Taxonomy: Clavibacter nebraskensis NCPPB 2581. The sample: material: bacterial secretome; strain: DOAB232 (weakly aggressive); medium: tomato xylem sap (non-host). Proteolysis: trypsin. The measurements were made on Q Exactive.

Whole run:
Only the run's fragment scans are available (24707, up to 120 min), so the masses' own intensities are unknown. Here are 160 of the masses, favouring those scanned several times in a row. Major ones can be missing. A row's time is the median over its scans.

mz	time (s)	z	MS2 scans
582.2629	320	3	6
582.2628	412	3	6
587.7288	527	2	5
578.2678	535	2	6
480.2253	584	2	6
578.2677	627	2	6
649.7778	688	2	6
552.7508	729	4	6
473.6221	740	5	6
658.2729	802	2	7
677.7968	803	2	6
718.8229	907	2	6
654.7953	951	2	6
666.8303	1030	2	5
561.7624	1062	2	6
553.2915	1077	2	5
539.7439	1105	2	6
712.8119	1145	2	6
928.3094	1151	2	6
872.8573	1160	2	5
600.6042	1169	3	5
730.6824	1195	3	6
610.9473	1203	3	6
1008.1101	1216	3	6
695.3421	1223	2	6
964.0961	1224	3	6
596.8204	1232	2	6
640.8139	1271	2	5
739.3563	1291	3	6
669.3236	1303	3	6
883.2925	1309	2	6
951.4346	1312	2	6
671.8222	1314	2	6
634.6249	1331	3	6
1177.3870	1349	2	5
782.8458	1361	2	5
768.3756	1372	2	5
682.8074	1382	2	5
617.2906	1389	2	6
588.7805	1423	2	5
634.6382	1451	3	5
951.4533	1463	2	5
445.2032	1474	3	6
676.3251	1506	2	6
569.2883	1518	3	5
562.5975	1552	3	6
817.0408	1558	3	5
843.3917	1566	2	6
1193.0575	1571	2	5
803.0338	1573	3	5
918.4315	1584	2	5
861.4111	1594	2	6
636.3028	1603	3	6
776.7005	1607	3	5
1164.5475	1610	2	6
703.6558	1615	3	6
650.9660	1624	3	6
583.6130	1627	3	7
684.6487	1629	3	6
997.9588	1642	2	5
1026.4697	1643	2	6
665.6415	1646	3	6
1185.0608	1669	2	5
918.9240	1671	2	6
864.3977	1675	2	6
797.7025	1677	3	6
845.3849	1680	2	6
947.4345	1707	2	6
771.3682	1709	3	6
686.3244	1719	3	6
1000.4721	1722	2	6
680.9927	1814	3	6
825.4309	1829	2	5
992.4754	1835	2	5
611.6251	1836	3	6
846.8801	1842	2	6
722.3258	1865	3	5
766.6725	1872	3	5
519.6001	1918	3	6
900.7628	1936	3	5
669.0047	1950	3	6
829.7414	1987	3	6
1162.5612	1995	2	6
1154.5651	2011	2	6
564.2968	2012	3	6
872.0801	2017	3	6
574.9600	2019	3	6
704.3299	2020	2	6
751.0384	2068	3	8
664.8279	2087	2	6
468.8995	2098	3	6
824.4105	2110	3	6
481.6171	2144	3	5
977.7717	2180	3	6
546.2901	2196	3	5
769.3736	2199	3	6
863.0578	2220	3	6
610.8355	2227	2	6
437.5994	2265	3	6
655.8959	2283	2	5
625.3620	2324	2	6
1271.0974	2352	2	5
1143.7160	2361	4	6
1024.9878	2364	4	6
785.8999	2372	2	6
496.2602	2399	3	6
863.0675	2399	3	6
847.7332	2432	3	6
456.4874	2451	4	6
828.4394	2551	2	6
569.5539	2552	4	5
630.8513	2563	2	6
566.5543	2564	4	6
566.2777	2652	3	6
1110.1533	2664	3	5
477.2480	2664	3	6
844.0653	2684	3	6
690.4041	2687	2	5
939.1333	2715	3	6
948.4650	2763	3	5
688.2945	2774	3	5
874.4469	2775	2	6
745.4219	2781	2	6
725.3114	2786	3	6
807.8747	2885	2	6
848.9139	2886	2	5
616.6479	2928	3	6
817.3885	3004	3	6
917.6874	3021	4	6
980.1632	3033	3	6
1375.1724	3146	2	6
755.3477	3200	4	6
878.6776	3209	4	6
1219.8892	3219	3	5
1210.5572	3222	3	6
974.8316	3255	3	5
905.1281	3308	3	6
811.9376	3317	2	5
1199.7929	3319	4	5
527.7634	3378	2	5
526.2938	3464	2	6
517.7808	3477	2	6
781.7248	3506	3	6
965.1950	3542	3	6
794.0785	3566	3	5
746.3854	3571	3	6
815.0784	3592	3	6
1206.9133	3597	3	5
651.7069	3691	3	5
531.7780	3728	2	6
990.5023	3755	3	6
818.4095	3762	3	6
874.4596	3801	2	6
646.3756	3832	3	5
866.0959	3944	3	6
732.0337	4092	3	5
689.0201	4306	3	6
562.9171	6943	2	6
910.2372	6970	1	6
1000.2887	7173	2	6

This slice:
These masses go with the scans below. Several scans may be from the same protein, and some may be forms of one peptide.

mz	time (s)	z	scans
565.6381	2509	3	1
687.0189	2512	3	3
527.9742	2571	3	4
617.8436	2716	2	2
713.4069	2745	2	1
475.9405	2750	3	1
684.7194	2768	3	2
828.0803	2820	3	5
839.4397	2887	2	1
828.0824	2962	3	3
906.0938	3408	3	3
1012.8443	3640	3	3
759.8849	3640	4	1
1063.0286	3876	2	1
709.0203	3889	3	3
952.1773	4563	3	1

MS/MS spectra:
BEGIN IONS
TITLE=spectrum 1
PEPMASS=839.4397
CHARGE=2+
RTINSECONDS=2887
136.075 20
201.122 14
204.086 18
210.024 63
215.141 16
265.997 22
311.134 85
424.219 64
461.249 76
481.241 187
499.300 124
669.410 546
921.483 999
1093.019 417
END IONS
Likeliest peptide: [Gln->pyro-Glu]-QQALGYLHDGLPVAGR
Est. probability: 0.90
Alternatives: none found
Source protein: D-alanyl-D-alanine carboxypeptidase (pbpE, A0AAI8ZH23)
Identified fragments: immonium Y at 136.08, b3 at 311.13, b4 at 424.22, y9++ at 461.25, b5 at 481.24, y5 at 499.30, y7 at 669.41, y9 at 921.48

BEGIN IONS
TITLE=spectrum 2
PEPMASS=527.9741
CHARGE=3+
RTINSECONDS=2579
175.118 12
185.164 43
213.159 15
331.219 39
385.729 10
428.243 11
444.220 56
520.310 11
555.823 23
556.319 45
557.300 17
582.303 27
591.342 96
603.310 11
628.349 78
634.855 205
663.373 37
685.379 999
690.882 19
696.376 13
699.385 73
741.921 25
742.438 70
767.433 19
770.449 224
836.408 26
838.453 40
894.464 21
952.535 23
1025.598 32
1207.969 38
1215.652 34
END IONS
Likeliest peptide: VITSAAALAALGPDRR
Est. probability: 0.99
Alternatives: none found
Source protein: D-alanyl-D-alanine carboxypeptidase (pbpE, A0AAI8ZH23)
Identified fragments: y1 at 175.12, a2 at 185.16, b2 at 213.16, y2 at 331.22, y8++ at 428.24, y11++ at 555.82, y12++ at 591.34, y13++ at 634.86, y14++ at 685.38, y6-NH3 at 696.38, y15++ at 741.92, y8-NH3 at 838.45

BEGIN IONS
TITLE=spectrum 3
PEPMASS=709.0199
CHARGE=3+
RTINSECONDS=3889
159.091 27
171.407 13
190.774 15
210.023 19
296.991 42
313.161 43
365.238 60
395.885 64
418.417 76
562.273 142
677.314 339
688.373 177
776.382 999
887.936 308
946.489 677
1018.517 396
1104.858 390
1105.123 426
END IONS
Likeliest peptide: TGWIDTGYTLAGIVDAADGTK
Est. probability: 0.60
Alternatives: anything else, 0.40
Source protein: D-alanyl-D-alanine carboxypeptidase (pbpE, A0AAI8ZH23), if the peptide is right
Identified fragments: immonium W at 159.09, y6 at 562.27, y7 at 677.31, y8 at 776.38, y10 at 946.49

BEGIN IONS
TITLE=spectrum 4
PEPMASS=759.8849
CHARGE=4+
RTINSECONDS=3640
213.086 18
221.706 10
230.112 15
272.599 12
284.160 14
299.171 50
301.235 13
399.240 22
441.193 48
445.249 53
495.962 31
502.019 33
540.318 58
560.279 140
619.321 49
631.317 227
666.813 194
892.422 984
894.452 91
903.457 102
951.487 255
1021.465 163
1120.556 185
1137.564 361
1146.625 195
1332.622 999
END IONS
Likeliest peptide: LLGGGAAPEGAGWVAQVAVPDVEGGFADAQAR
Est. probability: 0.90
Alternatives: none found
Source protein: Hypothetical secreted protein (CMN_02146, A0AAI8ZJE2)
Identified fragments: int. PD at 213.09, int. VAQ at 299.17, y4 at 445.25, b7 at 540.32, y5 at 560.28, y6 at 631.32, y13++ at 666.81, y9 at 892.42, b11 at 894.45, b12 at 951.49, y10 at 1021.47, y11 at 1120.56, b13 at 1137.56, y13 at 1332.62

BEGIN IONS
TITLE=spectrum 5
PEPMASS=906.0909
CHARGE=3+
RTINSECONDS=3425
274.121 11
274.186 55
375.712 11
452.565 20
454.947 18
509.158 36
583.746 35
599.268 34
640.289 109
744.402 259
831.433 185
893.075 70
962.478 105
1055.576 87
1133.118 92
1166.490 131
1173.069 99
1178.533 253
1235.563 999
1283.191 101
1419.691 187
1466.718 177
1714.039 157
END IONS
Likeliest peptide: unassigned

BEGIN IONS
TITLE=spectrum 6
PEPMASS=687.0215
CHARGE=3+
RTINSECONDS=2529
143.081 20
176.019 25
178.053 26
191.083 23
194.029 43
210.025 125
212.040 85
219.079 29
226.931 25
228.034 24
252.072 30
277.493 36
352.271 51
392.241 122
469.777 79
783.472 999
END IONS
Likeliest peptide: SMLGGSADVTQGTAPAGAAVLGK
Est. probability: 0.60
Alternatives: anything else, 0.40
Source protein: D-alanyl-D-alanine carboxypeptidase (pbpE, A0AAI8ZH23), if the peptide is right
Identified fragments: int. AA at 143.08, a2 at 191.08, b2 at 219.08, y9++ at 392.24, y11-NH3++ at 469.78, y9 at 783.47

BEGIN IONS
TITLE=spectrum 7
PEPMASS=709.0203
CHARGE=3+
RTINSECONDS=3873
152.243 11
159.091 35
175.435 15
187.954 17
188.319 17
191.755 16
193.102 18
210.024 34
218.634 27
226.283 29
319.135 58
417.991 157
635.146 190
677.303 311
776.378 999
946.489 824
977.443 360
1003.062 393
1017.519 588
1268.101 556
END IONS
Likeliest peptide: TGWIDTGYTLAGIVDAADGTK
Est. probability: 0.60
Alternatives: anything else, 0.40
Source protein: D-alanyl-D-alanine carboxypeptidase (pbpE, A0AAI8ZH23), if the peptide is right
Identified fragments: immonium W at 159.09, y7 at 677.30, y8 at 776.38, y10 at 946.49, b9-H2O at 977.44, y11 at 1017.52

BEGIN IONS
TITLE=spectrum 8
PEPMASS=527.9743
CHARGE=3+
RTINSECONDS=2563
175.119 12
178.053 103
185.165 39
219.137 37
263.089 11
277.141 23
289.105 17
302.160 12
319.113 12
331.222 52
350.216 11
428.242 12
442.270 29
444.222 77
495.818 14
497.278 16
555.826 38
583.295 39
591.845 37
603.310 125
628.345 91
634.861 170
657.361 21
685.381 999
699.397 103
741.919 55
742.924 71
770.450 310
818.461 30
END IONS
The same precursor as scan 2 and at about the same time. The peaks in common include that scan's y1, y2, y8++, y11++, y13++, y14++ and y15++.
Likeliest peptide: VITSAAALAALGPDRR
Est. probability: 0.90
Alternatives: none found
Source protein: D-alanyl-D-alanine carboxypeptidase (pbpE, A0AAI8ZH23)
Identified fragments: y1 at 175.12, a2 at 185.17, y2 at 331.22, y8++ at 428.24, y11++ at 555.83, y5-NH3 at 583.30, y13++ at 634.86, y14++ at 685.38, y15++ at 741.92

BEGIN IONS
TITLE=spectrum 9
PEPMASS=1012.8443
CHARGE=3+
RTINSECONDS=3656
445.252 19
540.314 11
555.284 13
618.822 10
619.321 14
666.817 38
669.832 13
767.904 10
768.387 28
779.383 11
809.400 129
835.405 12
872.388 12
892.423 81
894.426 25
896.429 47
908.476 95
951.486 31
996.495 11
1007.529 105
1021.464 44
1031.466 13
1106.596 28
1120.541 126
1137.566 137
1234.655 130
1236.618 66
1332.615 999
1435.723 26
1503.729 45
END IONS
Same neutral mass as scan 4, at another charge and at about the same time. The peaks in common include scan 4's b12, b13, y4, y9, y10, y11, y13 and y13++.
Likeliest peptide: LLGGGAAPEGAGWVAQVAVPDVEGGFADAQAR
Est. probability: 0.90
Alternatives: none found
Source protein: Hypothetical secreted protein (CMN_02146, A0AAI8ZJE2)
Identified fragments: y4 at 445.25, b7 at 540.31, y13++ at 666.82, y8 at 835.41, y9 at 892.42, b12 at 951.49, y10 at 1021.46, y11 at 1120.54, b13 at 1137.57, b14 at 1236.62, y13 at 1332.62, b16 at 1435.72

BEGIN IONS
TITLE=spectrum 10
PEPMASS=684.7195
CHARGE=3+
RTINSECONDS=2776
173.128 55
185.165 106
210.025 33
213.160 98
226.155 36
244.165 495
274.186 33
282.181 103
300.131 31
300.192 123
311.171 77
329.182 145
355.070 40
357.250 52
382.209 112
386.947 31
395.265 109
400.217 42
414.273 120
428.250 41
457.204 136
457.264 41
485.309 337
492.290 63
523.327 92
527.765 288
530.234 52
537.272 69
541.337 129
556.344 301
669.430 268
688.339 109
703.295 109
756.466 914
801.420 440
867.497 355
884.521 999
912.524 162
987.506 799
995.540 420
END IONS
Likeliest peptide: LVSIQVGAGNTQQSLAAGIPK
Est. probability: 0.99
Alternatives: none found
Source protein: D-alanyl-D-alanine carboxypeptidase (pbpE, A0AAI8ZH23)
Identified fragments: a2 at 185.17, b2 at 213.16, y2-H2O at 226.16, y2 at 244.17, b3-H2O at 282.18, int. GAGN at 300.13, b3 at 300.19, int. SIQ-H2O at 311.17, int. SIQ at 329.18, y3 at 357.25, b4-H2O at 395.27, int. QSLA at 400.22, y4 at 414.27, int. VSIQ at 428.25, y5 at 485.31, b5-H2O at 523.33, b5 at 541.34, y6 at 556.34, y7 at 669.43, y8 at 756.47, y9-NH3 at 867.50, y9 at 884.52

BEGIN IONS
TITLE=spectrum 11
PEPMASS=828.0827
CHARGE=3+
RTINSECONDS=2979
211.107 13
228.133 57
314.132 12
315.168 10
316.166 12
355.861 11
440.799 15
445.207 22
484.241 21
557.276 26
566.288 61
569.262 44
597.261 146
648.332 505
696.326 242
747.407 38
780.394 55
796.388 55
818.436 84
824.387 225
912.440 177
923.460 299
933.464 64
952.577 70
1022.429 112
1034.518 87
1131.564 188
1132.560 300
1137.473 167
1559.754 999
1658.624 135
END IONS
Likeliest peptide: VQVSTDGHVPPSFPTDAVPFAEGK
Est. probability: 0.90
Alternatives: none found
Source protein: Hypothetical secreted protein (CMN_02146, A0AAI8ZJE2)
Identified fragments: b2-NH3 at 211.11, b2 at 228.13, int. PTD at 314.13, y3-H2O at 315.17, int. PFA at 316.17, int. PFAE at 445.21, int. PTDAV at 484.24, y11-H2O++ at 557.28, y11++ at 566.29, y6 at 648.33, y7 at 747.41, y15++ at 780.39, a8 at 796.39, y8 at 818.44, b8 at 824.39, b9 at 923.46, y9 at 933.46, y10 at 1034.52, y11 at 1131.56, y15 at 1559.75

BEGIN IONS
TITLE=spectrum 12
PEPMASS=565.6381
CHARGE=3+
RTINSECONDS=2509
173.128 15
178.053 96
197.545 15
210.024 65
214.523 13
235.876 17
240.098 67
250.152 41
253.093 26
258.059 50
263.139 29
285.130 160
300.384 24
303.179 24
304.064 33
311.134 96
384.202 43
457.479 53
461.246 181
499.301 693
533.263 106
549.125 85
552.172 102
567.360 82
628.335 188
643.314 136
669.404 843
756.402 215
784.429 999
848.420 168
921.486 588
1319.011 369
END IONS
Relative to scan 1, this peptide measures about 17.03 Da heavier. Shared peaks include scan 1's y5, y7, y9 and y9++.
Likeliest peptide: QQALGYLHDGLPVAGR
Est. probability: 0.90
Alternatives: none found
Source protein: D-alanyl-D-alanine carboxypeptidase (pbpE, A0AAI8ZH23)
Identified fragments: b2-NH3 at 240.10, y5++ at 250.15, int. HD at 253.09, y3 at 303.18, b3-NH3 at 311.13, y8-NH3++ at 384.20, y9++ at 461.25, y5 at 499.30, b10-H2O++ at 533.26, b6-H2O at 643.31, y7 at 669.40, b7-H2O at 756.40, y8 at 784.43, y9 at 921.49

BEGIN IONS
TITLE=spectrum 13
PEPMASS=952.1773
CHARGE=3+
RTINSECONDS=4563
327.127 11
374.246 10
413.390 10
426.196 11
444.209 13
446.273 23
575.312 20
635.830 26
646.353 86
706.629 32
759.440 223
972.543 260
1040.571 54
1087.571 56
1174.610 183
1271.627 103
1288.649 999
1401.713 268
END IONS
Likeliest peptide: VESQPVSSLIQTALINSDNVLAESLAR
Est. probability: 0.90
Alternatives: none found
Source protein: D-alanyl-D-alanine carboxypeptidase (pbpE, A0AAI8ZH23)
Identified fragments: b4-H2O at 426.20, b4 at 444.21, y4 at 446.27, y5 at 575.31, y12-H2O++ at 635.83, y6 at 646.35, y7 at 759.44, y9 at 972.54, b10 at 1040.57, y10 at 1087.57, y11 at 1174.61, y12-NH3 at 1271.63, y12 at 1288.65, y13 at 1401.71

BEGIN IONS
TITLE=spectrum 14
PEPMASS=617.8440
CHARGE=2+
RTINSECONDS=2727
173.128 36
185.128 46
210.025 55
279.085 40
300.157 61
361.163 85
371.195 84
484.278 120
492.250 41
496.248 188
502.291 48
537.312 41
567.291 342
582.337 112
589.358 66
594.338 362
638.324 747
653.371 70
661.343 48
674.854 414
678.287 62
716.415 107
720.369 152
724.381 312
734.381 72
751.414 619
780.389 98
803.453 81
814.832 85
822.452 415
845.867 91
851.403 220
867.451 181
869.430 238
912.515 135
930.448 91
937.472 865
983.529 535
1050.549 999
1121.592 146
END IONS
Likeliest peptide: IALDALAAGTYR
Est. probability: 0.99
Alternatives: none found
Source protein: D-alanyl-D-alanine carboxypeptidase (pbpE, A0AAI8ZH23)
Identified fragments: b2 at 185.13, int. ALD at 300.16, int. ALDA at 371.20, b5 at 484.28, y4 at 496.25, y5 at 567.29, y6 at 638.32, y7-NH3 at 734.38, y7 at 751.41, y8 at 822.45, y9 at 937.47, y10 at 1050.55, y11 at 1121.59

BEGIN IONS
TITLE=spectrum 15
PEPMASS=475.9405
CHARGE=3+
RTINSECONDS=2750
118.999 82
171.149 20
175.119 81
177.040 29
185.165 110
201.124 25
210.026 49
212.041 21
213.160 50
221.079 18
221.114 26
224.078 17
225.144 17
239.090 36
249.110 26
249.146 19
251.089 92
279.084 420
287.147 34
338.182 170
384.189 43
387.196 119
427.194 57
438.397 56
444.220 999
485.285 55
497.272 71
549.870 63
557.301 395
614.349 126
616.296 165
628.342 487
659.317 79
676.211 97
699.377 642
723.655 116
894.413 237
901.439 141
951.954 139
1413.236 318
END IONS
Likeliest peptide: VITSAAALAALGPDR
Est. probability: 0.99
Alternatives: none found
Source protein: D-alanyl-D-alanine carboxypeptidase (pbpE, A0AAI8ZH23)
Identified fragments: y1 at 175.12, a2 at 185.17, b2 at 213.16, y3 at 387.20, y4-NH3 at 427.19, y4 at 444.22, y5 at 557.30, b7 at 614.35, y6 at 628.34, y7 at 699.38

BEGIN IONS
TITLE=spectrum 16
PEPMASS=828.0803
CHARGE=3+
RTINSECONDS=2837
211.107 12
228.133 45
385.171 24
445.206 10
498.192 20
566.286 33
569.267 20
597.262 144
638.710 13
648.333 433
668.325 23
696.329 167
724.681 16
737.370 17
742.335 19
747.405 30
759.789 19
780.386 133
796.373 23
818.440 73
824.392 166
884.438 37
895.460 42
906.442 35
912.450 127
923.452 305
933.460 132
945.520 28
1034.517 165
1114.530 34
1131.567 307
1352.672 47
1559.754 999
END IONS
The same precursor as scan 11, but 2 min earlier. Recurring here: scan 11's y7, y8, y9, y10, y11, y11++, y15 and y15++.
Likeliest peptide: VQVSTDGHVPPSFPTDAVPFAEGK
Est. probability: 0.90
Alternatives: none found
Source protein: Hypothetical secreted protein (CMN_02146, A0AAI8ZJE2)
Identified fragments: b2-NH3 at 211.11, b2 at 228.13, int. PTDA at 385.17, int. PFAE at 445.21, y11++ at 566.29, y6 at 648.33, y7 at 747.41, y15++ at 780.39, y8 at 818.44, b8 at 824.39, a9 at 895.46, b9-NH3 at 906.44, b9 at 923.45, y9 at 933.46, y10 at 1034.52, y11-NH3 at 1114.53, y11 at 1131.57, y15 at 1559.75

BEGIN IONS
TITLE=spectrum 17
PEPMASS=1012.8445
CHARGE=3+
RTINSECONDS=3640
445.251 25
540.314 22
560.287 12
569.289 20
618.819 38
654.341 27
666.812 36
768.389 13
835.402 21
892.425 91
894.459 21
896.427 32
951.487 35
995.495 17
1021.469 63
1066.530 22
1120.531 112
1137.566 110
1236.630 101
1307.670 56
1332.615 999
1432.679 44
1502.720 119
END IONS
The same precursor as scan 9 and at about the same time. The peaks in common include that scan's b14, y4, y8, y9, y10, y11, y13 and y13++.
Likeliest peptide: LLGGGAAPEGAGWVAQVAVPDVEGGFADAQAR
Est. probability: 0.90
Alternatives: none found
Source protein: Hypothetical secreted protein (CMN_02146, A0AAI8ZJE2)
Identified fragments: y4 at 445.25, b7 at 540.31, y13++ at 666.81, y8 at 835.40, y9 at 892.43, b11 at 894.46, b12 at 951.49, y10 at 1021.47, y11 at 1120.53, b13 at 1137.57, b14 at 1236.63, b15 at 1307.67, y13 at 1332.62, y15 at 1502.72

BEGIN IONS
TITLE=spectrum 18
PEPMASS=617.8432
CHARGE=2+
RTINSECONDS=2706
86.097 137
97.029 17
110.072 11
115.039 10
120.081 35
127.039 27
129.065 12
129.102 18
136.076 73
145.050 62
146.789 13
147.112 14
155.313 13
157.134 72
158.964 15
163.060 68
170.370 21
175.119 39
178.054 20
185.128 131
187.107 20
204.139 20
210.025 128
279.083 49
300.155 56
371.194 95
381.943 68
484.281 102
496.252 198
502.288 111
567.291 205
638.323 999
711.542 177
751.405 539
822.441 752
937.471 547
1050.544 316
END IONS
Same precursor as scan 14 and at about the same time. The peaks in common include that scan's b5, y4, y5, y6, y7, y8, y9 and y10.
Likeliest peptide: IALDALAAGTYR
Est. probability: 0.99
Alternatives: none found
Source protein: D-alanyl-D-alanine carboxypeptidase (pbpE, A0AAI8ZH23)
Identified fragments: immonium L/I at 86.10, int. AG at 129.07, immonium Y at 136.08, a2 at 157.13, y1 at 175.12, b2 at 185.13, int. ALD at 300.16, int. ALDA at 371.19, b5 at 484.28, y4 at 496.25, y5 at 567.29, y6 at 638.32, y7 at 751.41, y8 at 822.44, y9 at 937.47, y10 at 1050.54

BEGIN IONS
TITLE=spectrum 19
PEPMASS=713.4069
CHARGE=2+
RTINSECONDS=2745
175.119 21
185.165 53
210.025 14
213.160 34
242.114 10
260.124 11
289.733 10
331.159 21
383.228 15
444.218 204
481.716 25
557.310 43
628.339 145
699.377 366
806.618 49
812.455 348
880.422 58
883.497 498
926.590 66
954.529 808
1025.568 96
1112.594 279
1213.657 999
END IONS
Same neutral mass as scan 15, in a different charge state and at about the same time. The peaks in common include scan 15's b2, y1, y4, y5, y6 and y7.
Likeliest peptide: VITSAAALAALGPDR
Est. probability: 0.99
Alternatives: none found
Source protein: D-alanyl-D-alanine carboxypeptidase (pbpE, A0AAI8ZH23)
Identified fragments: y1 at 175.12, a2 at 185.17, b2 at 213.16, int. TSA-H2O at 242.11, int. TSA at 260.12, int. TSAA at 331.16, b4-H2O at 383.23, y4 at 444.22, y5 at 557.31, y6 at 628.34, y7 at 699.38, y8 at 812.46, y9 at 883.50, y10 at 954.53, y11 at 1025.57, y12 at 1112.59, y13 at 1213.66

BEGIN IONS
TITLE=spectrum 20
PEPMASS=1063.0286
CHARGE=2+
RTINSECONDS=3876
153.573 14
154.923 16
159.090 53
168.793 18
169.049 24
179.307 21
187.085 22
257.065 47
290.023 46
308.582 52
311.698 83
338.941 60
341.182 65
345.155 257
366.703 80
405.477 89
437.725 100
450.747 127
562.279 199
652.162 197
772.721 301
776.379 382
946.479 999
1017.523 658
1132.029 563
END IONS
Likeliest peptide: TGWIDTGYTLAGIVDAADGTK
Est. probability: 0.90
Alternatives: none found
Source protein: D-alanyl-D-alanine carboxypeptidase (pbpE, A0AAI8ZH23)
Identified fragments: immonium W at 159.09, b3 at 345.16, y6 at 562.28, y8 at 776.38, y10 at 946.48, y11 at 1017.52

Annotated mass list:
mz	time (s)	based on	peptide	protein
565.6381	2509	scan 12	QQALGYLHDGLPVAGR	pbpE
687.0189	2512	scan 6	SMLGGSADVTQGTAPAGAAVLGK (uncertain)	pbpE, if the peptide is right
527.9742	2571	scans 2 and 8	VITSAAALAALGPDRR	pbpE
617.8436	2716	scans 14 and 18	IALDALAAGTYR	pbpE
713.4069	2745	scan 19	VITSAAALAALGPDR	pbpE
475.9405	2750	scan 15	VITSAAALAALGPDR	pbpE
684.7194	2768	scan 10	LVSIQVGAGNTQQSLAAGIPK	pbpE
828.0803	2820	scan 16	VQVSTDGHVPPSFPTDAVPFAEGK	Hypothetical secreted protein (A0AAI8ZJE2)
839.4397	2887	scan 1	[Gln->pyro-Glu]-QQALGYLHDGLPVAGR	pbpE
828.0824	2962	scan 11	VQVSTDGHVPPSFPTDAVPFAEGK	Hypothetical secreted protein (A0AAI8ZJE2)
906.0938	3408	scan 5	not assigned	-
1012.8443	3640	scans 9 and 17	LLGGGAAPEGAGWVAQVAVPDVEGGFADAQAR	Hypothetical secreted protein (A0AAI8ZJE2)
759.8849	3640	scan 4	LLGGGAAPEGAGWVAQVAVPDVEGGFADAQAR	Hypothetical secreted protein (A0AAI8ZJE2)
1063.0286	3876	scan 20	TGWIDTGYTLAGIVDAADGTK	pbpE
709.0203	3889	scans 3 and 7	TGWIDTGYTLAGIVDAADGTK (uncertain)	pbpE, if the peptide is right
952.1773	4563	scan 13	VESQPVSSLIQTALINSDNVLAESLAR	pbpE

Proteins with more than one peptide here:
- Scans 1, 2, 8, 10, 12, 13, 14, 15, 18, 19 and 20: 7 peptides of D-alanyl-D-alanine carboxypeptidase (pbpE, A0AAI8ZH23). These scans cover residues 144-159, 309-356, 398-413, 436-456 and 473-484 of its 492 residues. Scans 3, 6 and 7 may belong here too.
- Scans 4, 9, 11, 16 and 17: 2 peptides of Hypothetical secreted protein (CMN_02146, A0AAI8ZJE2). These scans cover residues 64-119 of its 169 residues.